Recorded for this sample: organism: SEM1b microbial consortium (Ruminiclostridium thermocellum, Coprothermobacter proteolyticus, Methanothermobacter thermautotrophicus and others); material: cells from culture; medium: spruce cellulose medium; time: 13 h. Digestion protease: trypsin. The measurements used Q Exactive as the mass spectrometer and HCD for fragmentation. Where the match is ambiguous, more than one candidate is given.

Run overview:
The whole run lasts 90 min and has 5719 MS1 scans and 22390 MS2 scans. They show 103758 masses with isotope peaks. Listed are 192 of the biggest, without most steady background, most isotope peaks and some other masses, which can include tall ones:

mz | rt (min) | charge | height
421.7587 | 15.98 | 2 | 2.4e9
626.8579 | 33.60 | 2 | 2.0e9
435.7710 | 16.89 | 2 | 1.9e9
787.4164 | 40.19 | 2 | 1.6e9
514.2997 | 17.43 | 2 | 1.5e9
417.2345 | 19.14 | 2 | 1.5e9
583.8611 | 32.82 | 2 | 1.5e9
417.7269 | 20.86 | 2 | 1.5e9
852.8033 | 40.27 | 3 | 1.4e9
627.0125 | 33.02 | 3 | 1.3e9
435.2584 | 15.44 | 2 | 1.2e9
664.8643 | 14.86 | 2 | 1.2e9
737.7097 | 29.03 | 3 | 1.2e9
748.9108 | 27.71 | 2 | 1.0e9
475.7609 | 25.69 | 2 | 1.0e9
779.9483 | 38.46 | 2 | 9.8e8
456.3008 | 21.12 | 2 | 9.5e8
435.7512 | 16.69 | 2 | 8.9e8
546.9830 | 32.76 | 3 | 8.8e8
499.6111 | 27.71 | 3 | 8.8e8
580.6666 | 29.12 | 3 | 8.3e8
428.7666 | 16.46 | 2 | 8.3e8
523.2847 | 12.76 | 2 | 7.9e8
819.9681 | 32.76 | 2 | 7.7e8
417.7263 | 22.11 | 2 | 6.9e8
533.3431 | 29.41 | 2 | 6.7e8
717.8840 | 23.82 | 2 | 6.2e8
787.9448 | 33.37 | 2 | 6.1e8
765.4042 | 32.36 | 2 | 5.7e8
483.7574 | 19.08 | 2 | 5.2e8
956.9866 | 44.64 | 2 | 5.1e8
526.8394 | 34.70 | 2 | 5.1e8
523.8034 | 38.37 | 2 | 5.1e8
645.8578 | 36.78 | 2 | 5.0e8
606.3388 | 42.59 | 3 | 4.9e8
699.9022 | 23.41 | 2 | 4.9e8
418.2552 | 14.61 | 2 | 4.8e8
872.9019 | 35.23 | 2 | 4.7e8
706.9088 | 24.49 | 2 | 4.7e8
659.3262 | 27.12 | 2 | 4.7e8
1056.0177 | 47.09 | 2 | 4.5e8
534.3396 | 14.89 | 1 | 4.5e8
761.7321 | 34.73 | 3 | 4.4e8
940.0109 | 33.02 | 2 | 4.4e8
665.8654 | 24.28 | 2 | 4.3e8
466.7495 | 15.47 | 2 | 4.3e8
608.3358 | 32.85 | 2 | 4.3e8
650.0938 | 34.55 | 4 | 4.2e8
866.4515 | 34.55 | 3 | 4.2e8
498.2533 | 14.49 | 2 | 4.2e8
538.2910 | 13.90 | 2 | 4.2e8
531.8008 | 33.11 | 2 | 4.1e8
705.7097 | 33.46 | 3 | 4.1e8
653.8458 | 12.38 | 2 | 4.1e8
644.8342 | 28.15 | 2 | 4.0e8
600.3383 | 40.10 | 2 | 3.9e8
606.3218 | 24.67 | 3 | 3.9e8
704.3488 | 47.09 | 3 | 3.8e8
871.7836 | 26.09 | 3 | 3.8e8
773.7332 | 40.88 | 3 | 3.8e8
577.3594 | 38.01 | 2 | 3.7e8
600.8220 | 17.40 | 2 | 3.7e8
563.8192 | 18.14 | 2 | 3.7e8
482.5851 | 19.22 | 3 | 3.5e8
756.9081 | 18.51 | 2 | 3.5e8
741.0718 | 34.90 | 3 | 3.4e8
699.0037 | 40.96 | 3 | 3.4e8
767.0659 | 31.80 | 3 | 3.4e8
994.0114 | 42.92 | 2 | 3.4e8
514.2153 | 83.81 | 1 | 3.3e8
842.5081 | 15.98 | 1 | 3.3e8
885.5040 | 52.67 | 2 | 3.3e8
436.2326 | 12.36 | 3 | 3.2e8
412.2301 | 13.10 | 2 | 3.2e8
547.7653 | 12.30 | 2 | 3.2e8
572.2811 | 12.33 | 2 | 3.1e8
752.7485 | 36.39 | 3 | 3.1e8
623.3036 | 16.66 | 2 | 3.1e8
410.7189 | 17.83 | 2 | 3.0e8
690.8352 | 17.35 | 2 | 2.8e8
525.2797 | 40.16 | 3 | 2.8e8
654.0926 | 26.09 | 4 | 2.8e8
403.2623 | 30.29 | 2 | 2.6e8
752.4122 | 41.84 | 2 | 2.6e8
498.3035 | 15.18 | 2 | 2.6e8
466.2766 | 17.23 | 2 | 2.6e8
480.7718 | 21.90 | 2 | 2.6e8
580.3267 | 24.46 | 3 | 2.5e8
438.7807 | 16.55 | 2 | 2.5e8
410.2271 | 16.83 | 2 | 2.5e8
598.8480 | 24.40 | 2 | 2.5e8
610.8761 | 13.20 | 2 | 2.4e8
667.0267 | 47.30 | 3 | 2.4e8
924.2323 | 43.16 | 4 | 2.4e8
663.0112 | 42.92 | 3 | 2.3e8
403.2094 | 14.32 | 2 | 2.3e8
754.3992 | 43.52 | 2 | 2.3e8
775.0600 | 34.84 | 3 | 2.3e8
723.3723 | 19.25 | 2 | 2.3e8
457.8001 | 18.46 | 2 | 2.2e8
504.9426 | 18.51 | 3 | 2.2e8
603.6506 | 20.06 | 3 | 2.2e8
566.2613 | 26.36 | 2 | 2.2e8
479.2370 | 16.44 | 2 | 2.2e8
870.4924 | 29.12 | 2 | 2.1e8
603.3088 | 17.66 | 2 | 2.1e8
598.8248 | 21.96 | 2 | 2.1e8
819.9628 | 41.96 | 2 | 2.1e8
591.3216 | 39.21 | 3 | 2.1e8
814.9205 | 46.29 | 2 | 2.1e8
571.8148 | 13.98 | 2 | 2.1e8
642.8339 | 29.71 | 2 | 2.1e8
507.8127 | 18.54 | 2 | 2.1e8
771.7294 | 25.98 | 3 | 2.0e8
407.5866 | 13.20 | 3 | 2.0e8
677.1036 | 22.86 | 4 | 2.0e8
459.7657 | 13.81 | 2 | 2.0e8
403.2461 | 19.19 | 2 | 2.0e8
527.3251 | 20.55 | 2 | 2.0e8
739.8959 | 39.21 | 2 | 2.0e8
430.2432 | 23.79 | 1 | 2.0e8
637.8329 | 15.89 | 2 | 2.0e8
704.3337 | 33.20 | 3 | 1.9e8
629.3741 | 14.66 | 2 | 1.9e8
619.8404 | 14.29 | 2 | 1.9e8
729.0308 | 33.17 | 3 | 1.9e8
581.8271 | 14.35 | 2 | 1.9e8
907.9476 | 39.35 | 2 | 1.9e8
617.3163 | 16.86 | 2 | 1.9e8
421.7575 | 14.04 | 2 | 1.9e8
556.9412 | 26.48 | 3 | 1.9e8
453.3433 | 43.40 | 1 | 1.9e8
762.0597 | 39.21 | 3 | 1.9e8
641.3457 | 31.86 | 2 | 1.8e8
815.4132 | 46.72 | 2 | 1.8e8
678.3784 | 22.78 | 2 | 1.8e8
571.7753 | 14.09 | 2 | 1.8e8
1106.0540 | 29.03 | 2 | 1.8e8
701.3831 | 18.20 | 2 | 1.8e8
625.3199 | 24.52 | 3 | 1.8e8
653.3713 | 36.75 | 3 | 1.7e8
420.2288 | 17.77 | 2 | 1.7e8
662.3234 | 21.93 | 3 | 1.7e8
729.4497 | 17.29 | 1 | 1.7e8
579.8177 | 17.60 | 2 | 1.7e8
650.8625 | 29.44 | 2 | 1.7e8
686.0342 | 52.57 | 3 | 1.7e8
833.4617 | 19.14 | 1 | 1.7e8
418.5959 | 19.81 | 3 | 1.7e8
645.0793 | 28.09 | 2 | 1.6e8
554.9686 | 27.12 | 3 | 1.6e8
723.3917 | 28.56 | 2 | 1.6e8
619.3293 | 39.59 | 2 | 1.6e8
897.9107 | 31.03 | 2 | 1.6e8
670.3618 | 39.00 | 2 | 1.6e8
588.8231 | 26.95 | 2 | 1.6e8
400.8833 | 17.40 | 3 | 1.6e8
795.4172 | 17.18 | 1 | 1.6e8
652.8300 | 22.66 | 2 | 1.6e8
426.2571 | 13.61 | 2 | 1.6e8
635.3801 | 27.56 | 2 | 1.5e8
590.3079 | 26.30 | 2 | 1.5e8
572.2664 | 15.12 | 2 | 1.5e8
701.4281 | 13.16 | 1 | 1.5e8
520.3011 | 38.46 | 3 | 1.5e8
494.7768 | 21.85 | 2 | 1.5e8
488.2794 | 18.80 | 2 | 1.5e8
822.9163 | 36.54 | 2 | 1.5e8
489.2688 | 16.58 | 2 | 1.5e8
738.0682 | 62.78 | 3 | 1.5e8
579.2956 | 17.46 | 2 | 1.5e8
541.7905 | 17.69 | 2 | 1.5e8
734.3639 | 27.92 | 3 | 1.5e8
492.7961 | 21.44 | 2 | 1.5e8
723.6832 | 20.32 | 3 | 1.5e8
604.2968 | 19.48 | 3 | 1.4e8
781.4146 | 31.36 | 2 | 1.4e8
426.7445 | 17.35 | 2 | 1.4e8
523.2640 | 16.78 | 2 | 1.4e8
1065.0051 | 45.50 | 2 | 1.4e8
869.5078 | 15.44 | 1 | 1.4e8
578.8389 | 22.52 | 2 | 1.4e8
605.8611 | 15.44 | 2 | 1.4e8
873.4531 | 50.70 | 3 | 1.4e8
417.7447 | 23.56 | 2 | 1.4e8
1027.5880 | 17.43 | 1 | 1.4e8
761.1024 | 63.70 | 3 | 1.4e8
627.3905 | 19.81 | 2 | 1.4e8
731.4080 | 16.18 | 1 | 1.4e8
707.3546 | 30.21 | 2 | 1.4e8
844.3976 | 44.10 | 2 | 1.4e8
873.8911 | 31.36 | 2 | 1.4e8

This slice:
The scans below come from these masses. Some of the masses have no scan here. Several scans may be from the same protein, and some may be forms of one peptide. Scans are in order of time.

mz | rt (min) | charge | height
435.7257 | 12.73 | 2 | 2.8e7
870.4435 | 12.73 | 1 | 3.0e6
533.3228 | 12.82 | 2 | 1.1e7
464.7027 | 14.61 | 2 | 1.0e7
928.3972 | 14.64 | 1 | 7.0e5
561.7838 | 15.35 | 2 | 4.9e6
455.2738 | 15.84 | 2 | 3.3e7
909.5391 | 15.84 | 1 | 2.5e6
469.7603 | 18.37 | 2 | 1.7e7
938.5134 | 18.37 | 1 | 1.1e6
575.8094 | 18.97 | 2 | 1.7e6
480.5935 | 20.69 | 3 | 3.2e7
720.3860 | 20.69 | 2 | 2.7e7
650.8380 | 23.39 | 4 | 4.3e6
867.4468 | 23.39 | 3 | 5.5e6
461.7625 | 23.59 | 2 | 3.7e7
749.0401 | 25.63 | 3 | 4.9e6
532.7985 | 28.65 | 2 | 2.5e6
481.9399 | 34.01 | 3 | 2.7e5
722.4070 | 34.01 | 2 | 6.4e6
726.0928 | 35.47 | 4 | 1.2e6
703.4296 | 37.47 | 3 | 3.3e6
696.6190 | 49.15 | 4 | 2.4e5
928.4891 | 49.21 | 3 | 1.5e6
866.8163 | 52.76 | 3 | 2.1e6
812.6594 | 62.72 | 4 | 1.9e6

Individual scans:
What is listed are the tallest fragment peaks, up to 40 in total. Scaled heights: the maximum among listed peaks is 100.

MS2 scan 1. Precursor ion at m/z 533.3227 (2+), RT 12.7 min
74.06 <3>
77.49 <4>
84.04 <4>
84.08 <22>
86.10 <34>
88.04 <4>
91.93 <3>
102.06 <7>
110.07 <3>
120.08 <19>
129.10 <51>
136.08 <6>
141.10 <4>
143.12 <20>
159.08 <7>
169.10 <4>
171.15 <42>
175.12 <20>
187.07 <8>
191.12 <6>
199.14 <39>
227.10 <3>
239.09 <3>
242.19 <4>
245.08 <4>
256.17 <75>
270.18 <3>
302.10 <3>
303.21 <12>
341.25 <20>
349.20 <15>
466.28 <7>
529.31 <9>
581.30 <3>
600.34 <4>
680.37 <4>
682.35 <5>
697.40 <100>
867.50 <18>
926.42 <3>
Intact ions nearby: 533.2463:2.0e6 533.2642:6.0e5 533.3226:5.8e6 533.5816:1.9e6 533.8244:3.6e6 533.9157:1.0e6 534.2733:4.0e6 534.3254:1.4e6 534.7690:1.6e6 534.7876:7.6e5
Top candidate: VVGIPAPEKR, probability 99%
Fragment assignments: 84.04 = E-18 immonium | 84.08 = K-17 immonium | 86.10 = L/I immonium | 102.06 = E immonium | 141.10 = internal-PA-28 | 169.10 = internal-PA | 171.15 = a(2) | 175.12 = y(1) | 199.14 = b(2) | 227.10 = internal-PE | 256.17 = b(3) | 270.18 = internal-VGI | 303.21 = y(2) | 349.20 = y(6)^2 | 529.31 = y(4) | 600.34 = y(5) | 680.37 = y(6)-17 | 697.40 = y(6) | 867.50 = y(8)
Apparently also in the isolation window: LKDADEDETDYKR (3+, m/z 533.25): 242.19 = b(2) | 466.28 = y(3) | 581.30 = y(4) | 682.35 = y(5) | 926.42 = y(7)

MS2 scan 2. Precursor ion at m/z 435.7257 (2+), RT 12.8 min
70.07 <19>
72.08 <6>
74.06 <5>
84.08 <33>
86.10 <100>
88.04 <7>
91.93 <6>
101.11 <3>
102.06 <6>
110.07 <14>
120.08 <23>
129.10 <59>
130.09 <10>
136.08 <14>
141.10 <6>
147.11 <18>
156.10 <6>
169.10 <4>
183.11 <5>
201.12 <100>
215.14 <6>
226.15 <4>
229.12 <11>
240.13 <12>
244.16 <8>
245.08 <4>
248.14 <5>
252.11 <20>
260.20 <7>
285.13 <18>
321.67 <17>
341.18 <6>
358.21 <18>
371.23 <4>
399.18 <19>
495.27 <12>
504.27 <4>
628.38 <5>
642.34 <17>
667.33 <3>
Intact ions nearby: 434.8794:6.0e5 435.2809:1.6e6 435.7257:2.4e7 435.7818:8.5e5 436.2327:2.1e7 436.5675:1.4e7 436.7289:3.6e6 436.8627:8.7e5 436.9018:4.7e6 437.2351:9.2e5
Top candidate: DIFHNPK, probability 99%
Fragment assignments: 70.07 = P immonium | 84.08 = K-17 immonium | 86.10 = L/I immonium | 88.04 = a(1) | 101.11 = K immonium | 110.07 = H immonium | 120.08 = F immonium | 129.10 = y(1)-18 | 130.09 = y(1)-17 | 147.11 = y(1) | 201.12 = a(2) | 226.15 = y(2)-18 | 229.12 = b(2) | 244.16 = y(2) | 248.14 = y(4)^2 | 252.11 = internal-HN | 285.13 = internal-FH | 321.67 = y(5)^2 | 341.18 = y(3)-17 | 358.21 = y(3) | 399.18 = internal-FHN | 495.27 = y(4) | 642.34 = y(5)

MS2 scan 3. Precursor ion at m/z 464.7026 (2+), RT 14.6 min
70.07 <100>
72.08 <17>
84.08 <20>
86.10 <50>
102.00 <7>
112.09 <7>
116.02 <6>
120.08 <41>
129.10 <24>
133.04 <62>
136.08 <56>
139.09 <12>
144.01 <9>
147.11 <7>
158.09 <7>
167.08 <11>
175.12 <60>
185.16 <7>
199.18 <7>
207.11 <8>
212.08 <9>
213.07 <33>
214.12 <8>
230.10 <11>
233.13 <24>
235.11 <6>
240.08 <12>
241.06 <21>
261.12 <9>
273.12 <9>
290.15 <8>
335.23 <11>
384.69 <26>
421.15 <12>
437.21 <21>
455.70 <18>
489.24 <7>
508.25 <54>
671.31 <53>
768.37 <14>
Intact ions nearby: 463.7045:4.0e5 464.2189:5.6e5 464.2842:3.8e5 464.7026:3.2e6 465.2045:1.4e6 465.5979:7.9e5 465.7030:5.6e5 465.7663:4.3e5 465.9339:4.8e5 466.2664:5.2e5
Top candidate: C(+57.02)PYAFDR, probability 99%
Fragment assignments: 70.07 = P immonium | 112.09 = R-17 immonium | 120.08 = F immonium | 133.04 = a(1) | 136.08 = Y immonium | 158.09 = y(1)-17 | 175.12 = y(1) | 207.11 = internal-YA-28 | 230.10 = a(2) | 233.13 = internal-PY-28 | 235.11 = internal-YA | 240.08 = b(2)-18 | 261.12 = internal-PY | 273.12 = y(2)-17 | 290.15 = y(2) | 384.69 = y(6)^2 | 421.15 = b(3) | 437.21 = y(3) | 455.70 = parent-18^2 | 508.25 = y(4) | 671.31 = y(5) | 768.37 = y(6)

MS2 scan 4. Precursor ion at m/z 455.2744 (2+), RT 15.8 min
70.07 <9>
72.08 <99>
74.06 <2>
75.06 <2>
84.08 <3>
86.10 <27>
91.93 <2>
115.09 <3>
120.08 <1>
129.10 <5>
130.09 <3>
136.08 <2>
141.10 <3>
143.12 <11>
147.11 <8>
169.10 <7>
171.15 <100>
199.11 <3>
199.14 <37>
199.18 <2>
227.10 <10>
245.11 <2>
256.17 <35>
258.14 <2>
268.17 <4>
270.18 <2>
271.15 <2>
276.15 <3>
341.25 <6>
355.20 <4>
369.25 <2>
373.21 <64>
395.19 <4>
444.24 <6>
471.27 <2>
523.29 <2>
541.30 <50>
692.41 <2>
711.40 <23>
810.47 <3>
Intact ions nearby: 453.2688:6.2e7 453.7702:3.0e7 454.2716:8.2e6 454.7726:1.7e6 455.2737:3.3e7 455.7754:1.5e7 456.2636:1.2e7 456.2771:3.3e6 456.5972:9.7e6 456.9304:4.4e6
Against scan 1, the neutral mass is about 156.10 Da lighter. Shared peaks include scan 1's b(2) and b(3). Moved by the same mass, divided by the ion's charge: scan 1's y(2) to 147.11 (y(1) here), y(4) to 373.21 (y(3) here), y(5) to 444.24 (y(4) here), y(6) to 541.30 (y(5) here), y(6)^2 to 271.15 (y(5)^2 here).
Top candidate: VVGIPAPEK, probability 99%
Fragment assignments: 70.07 = P immonium | 72.08 = V immonium | 84.08 = K-17 immonium | 86.10 = L/I immonium | 129.10 = y(1)-18 | 130.09 = y(1)-17 | 141.10 = internal-PA-28 | 147.11 = y(1) | 169.10 = internal-PA | 171.15 = a(2) | 199.11 = internal-PE-28 | 199.14 = b(2) | 227.10 = internal-PE | 256.17 = b(3) | 258.14 = y(2)-18 | 268.17 = internal-GIP | 270.18 = internal-VGI | 271.15 = y(5)^2 | 276.15 = y(2) | 341.25 = a(4) | 355.20 = y(3)-18 | 369.25 = b(4) | 373.21 = y(3) | 395.19 = internal-PAPE | 444.24 = y(4) | 523.29 = y(5)-18 | 541.30 = y(5) | 711.40 = y(7) | 810.47 = y(8)

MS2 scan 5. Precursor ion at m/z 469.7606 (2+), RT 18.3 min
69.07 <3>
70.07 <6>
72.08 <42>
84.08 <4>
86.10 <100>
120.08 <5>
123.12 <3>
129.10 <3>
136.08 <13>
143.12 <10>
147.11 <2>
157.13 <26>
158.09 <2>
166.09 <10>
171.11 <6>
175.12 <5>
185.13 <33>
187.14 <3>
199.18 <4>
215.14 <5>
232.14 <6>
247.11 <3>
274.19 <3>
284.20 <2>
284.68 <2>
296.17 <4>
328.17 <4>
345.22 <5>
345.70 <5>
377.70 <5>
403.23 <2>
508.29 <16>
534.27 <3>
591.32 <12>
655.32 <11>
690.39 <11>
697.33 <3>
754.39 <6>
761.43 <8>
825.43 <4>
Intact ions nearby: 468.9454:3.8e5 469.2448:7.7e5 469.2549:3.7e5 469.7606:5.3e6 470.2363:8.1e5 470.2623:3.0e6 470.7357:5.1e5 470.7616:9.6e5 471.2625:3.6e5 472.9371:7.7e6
Top candidate: IAVM(+15.99)YLGR, probability 99%
Fragment assignments: 72.08 = V immonium | 86.10 = L/I immonium | 136.08 = Y immonium | 143.12 = internal-AV-28 | 157.13 = a(2) | 158.09 = y(1)-17 | 171.11 = internal-AV | 175.12 = y(1) | 185.13 = b(2) | 232.14 = y(2) | 247.11 = internal-VM(+15.99) | 284.20 = b(3) | 296.17 = y(5)-64^2 | 328.17 = y(5)^2 | 345.22 = y(3) | 345.70 = y(6)-64^2 | 377.70 = y(6)^2 | 508.29 = y(4) | 591.32 = y(5)-64 | 655.32 = y(5) | 690.39 = y(6)-64 | 754.39 = y(6) | 761.43 = y(7)-64 | 825.43 = y(7)

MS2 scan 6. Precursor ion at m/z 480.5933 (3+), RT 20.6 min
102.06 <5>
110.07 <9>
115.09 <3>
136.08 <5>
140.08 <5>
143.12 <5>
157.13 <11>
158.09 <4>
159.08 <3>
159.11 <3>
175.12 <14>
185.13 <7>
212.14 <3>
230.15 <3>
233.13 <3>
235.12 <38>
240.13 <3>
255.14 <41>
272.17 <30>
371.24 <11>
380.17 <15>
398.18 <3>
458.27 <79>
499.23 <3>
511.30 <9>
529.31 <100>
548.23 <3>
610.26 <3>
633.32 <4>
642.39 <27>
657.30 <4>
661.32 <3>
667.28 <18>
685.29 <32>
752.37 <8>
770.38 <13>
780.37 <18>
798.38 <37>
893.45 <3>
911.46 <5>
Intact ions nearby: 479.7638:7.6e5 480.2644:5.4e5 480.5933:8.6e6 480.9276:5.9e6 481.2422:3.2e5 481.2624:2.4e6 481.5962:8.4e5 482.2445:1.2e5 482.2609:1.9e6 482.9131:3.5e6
Top candidate: HPYTEGLLASVPR, probability 99%
Fragment assignments: 102.06 = E immonium | 110.07 = H immonium | 136.08 = Y immonium | 157.13 = internal-LA-28 | 158.09 = y(1)-17 | 159.08 = internal-AS | 175.12 = y(1) | 185.13 = internal-LA | 235.12 = b(2) | 255.14 = y(2)-17 | 272.17 = y(2) | 371.24 = y(3) | 380.17 = b(3)-18 | 398.18 = b(3) | 458.27 = y(4) | 499.23 = b(4) | 511.30 = y(5)-18 | 529.31 = y(5) | 548.23 = internal-PYTEG | 610.26 = b(5)-18 | 633.32 = b(12)^2 | 642.39 = y(6) | 657.30 = a(6) | 661.32 = internal-PYTEGL | 667.28 = b(6)-18 | 685.29 = b(6) | 770.38 = a(7) | 780.37 = b(7)-18 | 798.38 = b(7) | 893.45 = b(8)-18 | 911.46 = b(8)

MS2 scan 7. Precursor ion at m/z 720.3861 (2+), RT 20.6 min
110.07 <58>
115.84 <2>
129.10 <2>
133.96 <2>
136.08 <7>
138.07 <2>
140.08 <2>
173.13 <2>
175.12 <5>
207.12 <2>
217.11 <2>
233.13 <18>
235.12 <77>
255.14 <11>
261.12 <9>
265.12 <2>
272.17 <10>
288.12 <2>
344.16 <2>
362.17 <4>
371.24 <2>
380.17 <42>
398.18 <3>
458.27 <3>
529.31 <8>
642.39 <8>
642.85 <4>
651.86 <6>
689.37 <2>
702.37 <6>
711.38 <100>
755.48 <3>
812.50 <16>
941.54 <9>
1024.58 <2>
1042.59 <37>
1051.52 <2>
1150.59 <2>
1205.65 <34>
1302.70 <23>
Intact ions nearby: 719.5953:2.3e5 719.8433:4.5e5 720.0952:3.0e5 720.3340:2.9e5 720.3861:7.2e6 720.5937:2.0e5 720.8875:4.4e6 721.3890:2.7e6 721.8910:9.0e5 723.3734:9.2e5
The same neutral mass as scan 6, in a different charge state and at about the same time. Recurring here: that scan's b(2), b(3), y(1), y(2), y(3), y(4), y(5) and y(6).
Top candidate: HPYTEGLLASVPR, probability 99%
Fragment assignments: 110.07 = H immonium | 136.08 = Y immonium | 175.12 = y(1) | 207.12 = a(2) | 217.11 = b(2)-18 | 233.13 = internal-PY-28 | 235.12 = b(2) | 255.14 = y(2)-17 | 261.12 = internal-PY | 265.12 = internal-YT | 272.17 = y(2) | 288.12 = internal-TEG | 344.16 = internal-PYT-18 | 362.17 = internal-PYT | 371.24 = y(3) | 380.17 = b(3)-18 | 398.18 = b(3) | 458.27 = y(4) | 529.31 = y(5) | 642.39 = y(6) | 642.85 = y(12)-18^2 | 651.86 = y(12)^2 | 711.38 = parent-18^2 | 755.48 = y(7) | 812.50 = y(8) | 941.54 = y(9) | 1024.58 = y(10)-18 | 1042.59 = y(10) | 1051.52 = b(10)-18 | 1150.59 = b(11)-18 | 1205.65 = y(11) | 1302.70 = y(12)

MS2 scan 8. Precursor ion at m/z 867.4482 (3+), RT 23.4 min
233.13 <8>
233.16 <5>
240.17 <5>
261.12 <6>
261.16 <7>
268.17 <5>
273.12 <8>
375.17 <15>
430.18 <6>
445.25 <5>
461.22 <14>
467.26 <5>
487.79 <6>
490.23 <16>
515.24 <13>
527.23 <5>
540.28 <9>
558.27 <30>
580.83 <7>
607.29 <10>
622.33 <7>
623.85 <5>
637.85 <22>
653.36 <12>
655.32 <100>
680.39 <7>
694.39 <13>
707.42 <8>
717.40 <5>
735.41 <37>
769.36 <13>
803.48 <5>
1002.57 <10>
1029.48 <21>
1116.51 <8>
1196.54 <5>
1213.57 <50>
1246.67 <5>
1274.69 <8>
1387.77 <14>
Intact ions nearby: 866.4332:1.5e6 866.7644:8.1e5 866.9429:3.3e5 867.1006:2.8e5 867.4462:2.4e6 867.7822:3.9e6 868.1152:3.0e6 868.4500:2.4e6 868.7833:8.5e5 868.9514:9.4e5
Top candidate: GGLKEHLPGITGNLPSPYNPPPGC(+57.02)K, probability 99%
Fragment assignments: 233.13 = internal-PY-28 | 261.12 = internal-PY | 268.17 = internal-LPG | 273.12 = internal-TGN | 375.17 = internal-PYN | 445.25 = b(9)^2 | 461.22 = y(4) | 467.26 = b(5)-18 | 515.24 = y(9)^2 | 540.28 = internal-PGITGN | 558.27 = y(5) | 580.83 = b(12)^2 | 607.29 = y(11)^2 | 622.33 = b(6) | 637.85 = b(13)^2 | 655.32 = y(6) | 694.39 = b(14)^2 | 707.42 = a(7) | 717.40 = b(7)-18 | 735.41 = b(7) | 769.36 = y(7) | 1002.57 = b(10) | 1029.48 = y(9) | 1116.51 = y(10) | 1196.54 = y(11)-17 | 1213.57 = y(11) | 1274.69 = b(13) | 1387.77 = b(14)

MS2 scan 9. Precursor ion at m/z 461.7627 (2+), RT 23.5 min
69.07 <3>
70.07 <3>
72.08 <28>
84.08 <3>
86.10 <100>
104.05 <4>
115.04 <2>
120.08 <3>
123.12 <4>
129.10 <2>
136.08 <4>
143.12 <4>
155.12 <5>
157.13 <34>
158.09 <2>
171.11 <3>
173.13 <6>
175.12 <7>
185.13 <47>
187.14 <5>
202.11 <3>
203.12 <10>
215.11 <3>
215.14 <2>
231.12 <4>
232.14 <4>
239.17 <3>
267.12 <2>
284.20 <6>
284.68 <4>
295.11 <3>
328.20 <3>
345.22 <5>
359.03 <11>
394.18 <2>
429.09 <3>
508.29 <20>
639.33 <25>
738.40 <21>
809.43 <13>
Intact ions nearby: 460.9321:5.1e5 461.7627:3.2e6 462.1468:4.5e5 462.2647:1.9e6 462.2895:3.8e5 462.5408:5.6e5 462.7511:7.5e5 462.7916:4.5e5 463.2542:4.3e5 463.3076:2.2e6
Compared with scan 5, the neutral mass is about 16.00 Da lighter. Recurring here: that scan's b(2), b(3), y(1), y(2), y(3) and y(4). Moved by the same mass: that scan's y(5) to 639.33, y(6) to 738.40, y(7) to 809.43.
Top candidate: IAVMYLGR, probability 99%
Fragment assignments: 72.08 = V immonium | 86.10 = L/I immonium | 104.05 = M immonium | 136.08 = Y immonium | 143.12 = internal-AV-28 | 157.13 = a(2) | 158.09 = y(1)-17 | 171.11 = internal-AV | 175.12 = y(1) | 185.13 = b(2) | 203.12 = internal-VM-28 | 215.11 = y(2)-17 | 231.12 = internal-VM | 232.14 = y(2) | 267.12 = internal-MY-28 | 284.20 = b(3) | 295.11 = internal-MY | 328.20 = y(3)-17 | 345.22 = y(3) | 394.18 = internal-VMY | 508.29 = y(4) | 639.33 = y(5) | 738.40 = y(6) | 809.43 = y(7)

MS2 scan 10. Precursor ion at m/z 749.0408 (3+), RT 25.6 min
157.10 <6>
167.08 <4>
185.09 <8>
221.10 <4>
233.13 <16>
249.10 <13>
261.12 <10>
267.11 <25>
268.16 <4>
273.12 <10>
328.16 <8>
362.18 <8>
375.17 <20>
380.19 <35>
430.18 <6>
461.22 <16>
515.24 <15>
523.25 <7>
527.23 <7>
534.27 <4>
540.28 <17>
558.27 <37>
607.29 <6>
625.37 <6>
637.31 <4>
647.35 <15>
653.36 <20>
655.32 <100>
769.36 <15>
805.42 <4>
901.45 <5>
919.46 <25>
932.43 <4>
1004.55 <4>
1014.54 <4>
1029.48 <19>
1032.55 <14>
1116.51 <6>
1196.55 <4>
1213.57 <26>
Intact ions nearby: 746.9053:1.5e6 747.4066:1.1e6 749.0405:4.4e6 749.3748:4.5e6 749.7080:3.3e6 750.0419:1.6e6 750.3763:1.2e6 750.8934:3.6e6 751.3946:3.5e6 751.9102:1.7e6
Relative to scan 8, the neutral mass is about 355.22 Da lighter. The peaks in common include that scan's y(5), y(6), y(7), y(9), y(9)^2, y(10), y(11) and y(11)^2. Moved by the same mass: scan 8's b(6) to 267.11 (b(2) here), b(7) to 380.19 (b(3) here), b(10) to 647.35 (b(6) here), b(13) to 919.46 (b(9) here), b(14) to 1032.55 (b(10) here).
Top candidate: EHLPGITGNLPSPYNPPPGC(+57.02)K, probability 99%
Fragment assignments: 157.10 = internal-PS-28 | 167.08 = internal-PS-18 | 185.09 = internal-PS | 233.13 = internal-PY-28 | 249.10 = b(2)-18 | 261.12 = internal-PY | 267.11 = b(2) | 268.16 = internal-LPG | 273.12 = internal-TGN | 328.16 = y(6)^2 | 362.18 = b(3)-18 | 375.17 = internal-PYN | 380.19 = b(3) | 461.22 = y(4) | 515.24 = y(9)^2 | 534.27 = b(5) | 540.28 = internal-PGITGN | 558.27 = y(5) | 607.29 = y(11)^2 | 647.35 = b(6) | 655.32 = y(6) | 769.36 = y(7) | 805.42 = b(8) | 901.45 = b(9)-18 | 919.46 = b(9) | 932.43 = y(8) | 1004.55 = a(10) | 1014.54 = b(10)-18 | 1029.48 = y(9) | 1032.55 = b(10) | 1116.51 = y(10) | 1196.55 = y(11)-17 | 1213.57 = y(11)

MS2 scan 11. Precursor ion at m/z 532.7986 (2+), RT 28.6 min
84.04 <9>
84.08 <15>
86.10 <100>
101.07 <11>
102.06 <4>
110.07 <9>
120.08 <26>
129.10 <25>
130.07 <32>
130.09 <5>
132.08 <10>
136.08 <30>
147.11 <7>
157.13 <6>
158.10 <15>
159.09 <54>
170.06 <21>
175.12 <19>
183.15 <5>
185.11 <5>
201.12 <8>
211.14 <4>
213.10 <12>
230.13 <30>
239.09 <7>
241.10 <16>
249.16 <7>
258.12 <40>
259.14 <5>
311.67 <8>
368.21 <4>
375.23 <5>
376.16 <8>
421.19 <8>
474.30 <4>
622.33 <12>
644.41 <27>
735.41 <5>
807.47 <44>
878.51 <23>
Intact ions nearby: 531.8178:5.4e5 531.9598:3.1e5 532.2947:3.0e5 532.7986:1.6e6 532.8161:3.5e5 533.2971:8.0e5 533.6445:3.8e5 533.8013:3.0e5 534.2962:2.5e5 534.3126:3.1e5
Top candidate: WAYLGVVTR, probability 99%
Fragment assignments: 86.10 = L/I immonium | 136.08 = Y immonium | 159.09 = W immonium | 175.12 = y(1) | 201.12 = internal-VT | 230.13 = a(2) | 258.12 = b(2) | 259.14 = y(2)-17 | 375.23 = y(3) | 421.19 = b(3) | 474.30 = y(4) | 644.41 = y(6) | 807.47 = y(7) | 878.51 = y(8)

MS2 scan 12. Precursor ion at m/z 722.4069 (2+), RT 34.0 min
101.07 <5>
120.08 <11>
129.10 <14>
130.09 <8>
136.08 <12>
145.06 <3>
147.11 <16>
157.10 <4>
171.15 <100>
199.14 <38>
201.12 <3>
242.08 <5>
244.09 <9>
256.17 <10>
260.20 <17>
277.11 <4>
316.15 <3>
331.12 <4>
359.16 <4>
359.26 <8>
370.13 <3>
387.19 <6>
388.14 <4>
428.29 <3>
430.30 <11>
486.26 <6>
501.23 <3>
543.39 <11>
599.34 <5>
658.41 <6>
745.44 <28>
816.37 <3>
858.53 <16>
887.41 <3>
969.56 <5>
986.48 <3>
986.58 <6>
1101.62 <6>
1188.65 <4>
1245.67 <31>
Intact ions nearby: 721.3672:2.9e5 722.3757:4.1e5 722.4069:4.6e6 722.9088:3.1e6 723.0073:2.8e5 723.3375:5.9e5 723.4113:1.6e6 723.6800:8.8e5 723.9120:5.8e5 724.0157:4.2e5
Top candidate: VVGSDQLSDLAVLK, probability 99%
Fragment assignments: 101.07 = Q immonium | 129.10 = y(1)-18 | 130.09 = y(1)-17 | 145.06 = internal-GS | 147.11 = y(1) | 157.10 = internal-VG | 171.15 = a(2) | 199.14 = b(2) | 201.12 = internal-LS | 244.09 = internal-DQ | 256.17 = b(3) | 260.20 = y(2) | 316.15 = internal-LSD | 331.12 = internal-SDQ | 359.16 = internal-VGSD | 359.26 = y(3) | 387.19 = internal-SDLA | 388.14 = internal-GSDQ | 430.30 = y(4) | 543.39 = y(5) | 658.41 = y(6) | 745.44 = y(7) | 858.53 = y(8) | 969.56 = y(9)-17 | 986.58 = y(9) | 1101.62 = y(10) | 1188.65 = y(11) | 1245.67 = y(12)

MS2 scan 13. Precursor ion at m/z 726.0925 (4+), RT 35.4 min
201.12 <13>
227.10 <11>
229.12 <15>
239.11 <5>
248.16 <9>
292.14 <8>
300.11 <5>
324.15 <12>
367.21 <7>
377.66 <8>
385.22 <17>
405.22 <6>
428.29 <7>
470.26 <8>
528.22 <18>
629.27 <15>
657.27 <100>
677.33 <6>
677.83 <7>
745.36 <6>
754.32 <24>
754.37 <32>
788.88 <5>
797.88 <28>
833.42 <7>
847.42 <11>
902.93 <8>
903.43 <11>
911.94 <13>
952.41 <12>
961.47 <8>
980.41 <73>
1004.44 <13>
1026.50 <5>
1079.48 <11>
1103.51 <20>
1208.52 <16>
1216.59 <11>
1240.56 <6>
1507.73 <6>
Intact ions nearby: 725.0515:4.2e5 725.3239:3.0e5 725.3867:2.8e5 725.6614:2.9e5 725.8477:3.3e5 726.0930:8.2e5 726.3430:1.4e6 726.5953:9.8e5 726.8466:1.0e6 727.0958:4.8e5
Top candidate: C(+39.99)RVEEPPEVEVSPGHIVC(+57.02)C(+57.02)WLHTK, probability 75%
Fragment assignments: 201.12 = internal-VE-28 | 227.10 = internal-EP | 229.12 = internal-VE | 239.11 = internal-HT | 248.16 = y(2) | 292.14 = internal-PGH | 300.11 = b(2) | 324.15 = internal-EPP | 367.21 = y(3)-18 | 377.66 = b(6)^2 | 385.22 = y(3) | 405.22 = internal-PGHI | 528.22 = b(4) | 629.27 = a(5) | 657.27 = b(5) | 677.33 = y(10)^2 | 677.83 = y(10)^2 M+1 | 745.36 = y(12)-18^2 | 754.32 = b(6) | 754.37 = y(12)^2 | 788.88 = y(13)-18^2 | 797.88 = y(13)^2 | 847.42 = y(14)^2 | 902.93 = y(15)-18^2 | 903.43 = y(15)-17^2 | 911.94 = y(15)^2 | 952.41 = a(8) | 961.47 = y(16)^2 | 980.41 = b(8) | 1004.44 = y(7) | 1079.48 = b(9) | 1103.51 = y(8) | 1208.52 = b(10) | 1216.59 = y(9) | 1507.73 = y(12)

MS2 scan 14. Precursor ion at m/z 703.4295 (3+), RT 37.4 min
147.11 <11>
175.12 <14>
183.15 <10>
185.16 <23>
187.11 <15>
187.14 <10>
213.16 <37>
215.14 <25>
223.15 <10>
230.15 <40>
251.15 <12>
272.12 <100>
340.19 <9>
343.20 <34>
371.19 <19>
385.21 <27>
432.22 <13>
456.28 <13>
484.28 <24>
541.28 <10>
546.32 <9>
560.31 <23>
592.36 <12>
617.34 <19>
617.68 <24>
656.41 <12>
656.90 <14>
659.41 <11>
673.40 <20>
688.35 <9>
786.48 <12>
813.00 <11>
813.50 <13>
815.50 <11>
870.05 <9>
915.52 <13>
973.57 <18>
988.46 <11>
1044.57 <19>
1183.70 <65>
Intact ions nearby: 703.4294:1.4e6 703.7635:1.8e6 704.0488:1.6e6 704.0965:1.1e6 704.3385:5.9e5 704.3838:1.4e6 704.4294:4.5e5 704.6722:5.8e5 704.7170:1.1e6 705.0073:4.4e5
Top candidate: VGDVLVLTKPLGTGVINTAIK, probability 99%
Fragment assignments: 147.11 = y(1) | 272.12 = b(3) | 343.20 = a(4) | 371.19 = b(4) | 385.21 = internal-GDVL | 456.28 = a(5) | 484.28 = b(5) | 546.32 = y(5) | 592.36 = y(12)^2 | 656.41 = y(13)^2 | 656.90 = y(13)^2 M+1 | 659.41 = y(6) | 813.00 = y(16)^2 | 813.50 = y(16)^2 M+1 | 815.50 = y(8) | 973.57 = y(10) | 1183.70 = y(12)
Apparently also in the isolation window: YPHLNVQTLEELLKQER (3+, m/z 704.05): 175.12 = y(1) | 432.22 = y(3) | 560.31 = y(4) | 673.40 = y(5) | 786.48 = y(6) | 915.52 = y(7) | 1044.57 = y(8)

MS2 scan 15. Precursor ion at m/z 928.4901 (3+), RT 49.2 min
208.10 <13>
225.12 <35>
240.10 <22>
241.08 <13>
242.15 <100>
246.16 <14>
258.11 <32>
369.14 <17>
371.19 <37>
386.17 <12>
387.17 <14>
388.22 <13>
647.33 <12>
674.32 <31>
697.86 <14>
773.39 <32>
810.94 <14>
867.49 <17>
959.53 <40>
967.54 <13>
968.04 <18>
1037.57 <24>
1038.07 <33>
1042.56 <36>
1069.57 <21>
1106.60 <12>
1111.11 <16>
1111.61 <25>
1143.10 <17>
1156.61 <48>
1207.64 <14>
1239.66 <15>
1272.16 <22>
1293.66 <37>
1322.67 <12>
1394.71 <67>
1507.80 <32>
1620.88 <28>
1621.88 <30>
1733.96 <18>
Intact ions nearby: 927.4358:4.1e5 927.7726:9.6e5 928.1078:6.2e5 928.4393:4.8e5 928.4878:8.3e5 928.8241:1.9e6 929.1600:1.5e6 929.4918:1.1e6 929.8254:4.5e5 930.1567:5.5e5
Top candidate: LQEQFGM(+15.99)SIILITHNLGVVAQNADR, probability 98%
Fragment assignments: 225.12 = b(2)-17 | 240.10 = internal-QE-18 | 242.15 = b(2) | 258.11 = internal-QE | 371.19 = b(3) | 386.17 = internal-QEQ | 647.33 = y(12)^2 | 674.32 = y(6) | 697.86 = y(13)^2 | 773.39 = y(7) | 810.94 = y(15)^2 | 867.49 = y(16)^2 | 967.54 = y(18)^2 | 968.04 = y(18)^2 M+1 | 1037.57 = y(20)-64^2 | 1038.07 = y(20)-64^2 M+1 | 1042.56 = y(10) | 1069.57 = y(20)^2 | 1111.11 = y(21)-64^2 | 1111.61 = y(21)-64^2 M+1 | 1143.10 = y(21)^2 | 1156.61 = y(11) | 1293.66 = y(12) | 1394.71 = y(13) | 1507.80 = y(14) | 1620.88 = y(15) | 1621.88 = y(15) M+1 | 1733.96 = y(16)
Apparently also in the isolation window: SFGNEDTFPAVAFIDAR (2+, m/z 928.94): 246.16 = y(2) | 959.53 = y(9) | 1106.60 = y(10) | 1207.64 = y(11) | 1322.67 = y(12)

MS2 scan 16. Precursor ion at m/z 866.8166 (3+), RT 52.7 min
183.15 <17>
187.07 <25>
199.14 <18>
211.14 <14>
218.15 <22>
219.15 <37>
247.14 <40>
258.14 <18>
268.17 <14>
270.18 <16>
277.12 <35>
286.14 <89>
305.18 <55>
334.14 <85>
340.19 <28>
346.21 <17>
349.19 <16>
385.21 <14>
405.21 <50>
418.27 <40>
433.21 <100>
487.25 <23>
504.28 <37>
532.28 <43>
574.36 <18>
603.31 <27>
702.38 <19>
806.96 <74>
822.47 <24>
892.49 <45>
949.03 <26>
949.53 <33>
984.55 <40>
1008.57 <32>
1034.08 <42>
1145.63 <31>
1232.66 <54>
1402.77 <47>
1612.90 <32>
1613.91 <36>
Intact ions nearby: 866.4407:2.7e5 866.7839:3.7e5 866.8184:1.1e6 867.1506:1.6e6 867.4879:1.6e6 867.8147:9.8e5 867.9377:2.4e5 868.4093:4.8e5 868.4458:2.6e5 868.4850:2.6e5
Top candidate: VGEFVVAIGNPLGLSHSVTFGVLSAK, probability 99%
Fragment assignments: 183.15 = internal-PL-28 | 187.07 = internal-GE | 199.14 = internal-VV | 211.14 = internal-PL | 218.15 = y(2) | 219.15 = internal-FV-28 | 247.14 = internal-FV | 258.14 = a(3) | 268.17 = internal-PLG | 270.18 = internal-VVA | 277.12 = internal-EF | 286.14 = b(3) | 305.18 = y(3) | 334.14 = internal-GEF | 346.21 = internal-FVV | 405.21 = a(4) | 418.27 = y(4) | 433.21 = b(4) | 504.28 = a(5) | 532.28 = b(5) | 574.36 = y(6) | 702.38 = b(7) | 806.96 = y(16)^2 | 822.47 = y(8) | 892.49 = y(18)^2 | 949.03 = y(19)^2 | 949.53 = y(19)^2 M+1 | 984.55 = y(20)^2 | 1008.57 = y(10) | 1034.08 = y(21)^2 | 1145.63 = y(11) | 1232.66 = y(12) | 1402.77 = y(14) | 1612.90 = y(16) | 1613.91 = y(16) M+1

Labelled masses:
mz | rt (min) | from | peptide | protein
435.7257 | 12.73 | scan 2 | DIFHNPK | appD
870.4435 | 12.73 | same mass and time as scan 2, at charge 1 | DIFHNPK | appD
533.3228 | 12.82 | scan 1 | VVGIPAPEKR | appD
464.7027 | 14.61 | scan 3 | C(+57.02)PYAFDR | appD
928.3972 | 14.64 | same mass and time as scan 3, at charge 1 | C(+57.02)PYAFDR | appD
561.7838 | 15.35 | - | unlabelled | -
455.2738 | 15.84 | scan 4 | VVGIPAPEK | appD
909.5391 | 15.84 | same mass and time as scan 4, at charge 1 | VVGIPAPEK | appD
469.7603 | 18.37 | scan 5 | IAVM(+15.99)YLGR | appD
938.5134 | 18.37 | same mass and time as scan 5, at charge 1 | IAVM(+15.99)YLGR | appD
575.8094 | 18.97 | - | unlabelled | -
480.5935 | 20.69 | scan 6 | HPYTEGLLASVPR | appD
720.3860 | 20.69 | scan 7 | HPYTEGLLASVPR | appD
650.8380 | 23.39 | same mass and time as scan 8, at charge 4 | GGLKEHLPGITGNLPSPYNPPPGC(+57.02)K | appD
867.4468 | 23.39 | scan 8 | GGLKEHLPGITGNLPSPYNPPPGC(+57.02)K | appD
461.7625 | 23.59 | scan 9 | IAVMYLGR | appD
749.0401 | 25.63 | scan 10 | EHLPGITGNLPSPYNPPPGC(+57.02)K | appD
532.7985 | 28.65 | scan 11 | WAYLGVVTR | htrA
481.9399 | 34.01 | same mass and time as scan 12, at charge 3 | VVGSDQLSDLAVLK | htrA
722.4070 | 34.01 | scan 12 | VVGSDQLSDLAVLK | htrA
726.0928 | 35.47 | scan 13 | C(+39.99)RVEEPPEVEVSPGHIVC(+57.02)C(+57.02)WLHTK (uncertain) | appD, if the peptide is right
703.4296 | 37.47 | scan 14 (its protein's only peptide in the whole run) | VGDVLVLTKPLGTGVINTAIK | selD (rests on one peptide)
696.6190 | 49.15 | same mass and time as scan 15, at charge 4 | LQEQFGM(+15.99)SIILITHNLGVVAQNADR | appD
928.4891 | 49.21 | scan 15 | LQEQFGM(+15.99)SIILITHNLGVVAQNADR | appD
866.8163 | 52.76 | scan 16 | VGEFVVAIGNPLGLSHSVTFGVLSAK | htrA
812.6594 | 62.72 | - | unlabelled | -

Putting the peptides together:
- Scans 1, 2, 3, 4, 5, 6, 7, 8, 9, 10 and 15: 9 peptides of Oligopeptide transport ATP-binding protein AppD (appD, B5Y897, Coprothermobacter proteolyticus). These scans cover residues 148-157, 210-242, 251-270, 274-298 and 303-309 of its 339 residues. Scan 13 may belong here too.
- Scans 11, 12 and 16: 3 peptides of DO serine protease (htrA, B5YA04, Coprothermobacter proteolyticus). These scans cover residues 152-165, 184-209 and 285-293 of its 373 residues.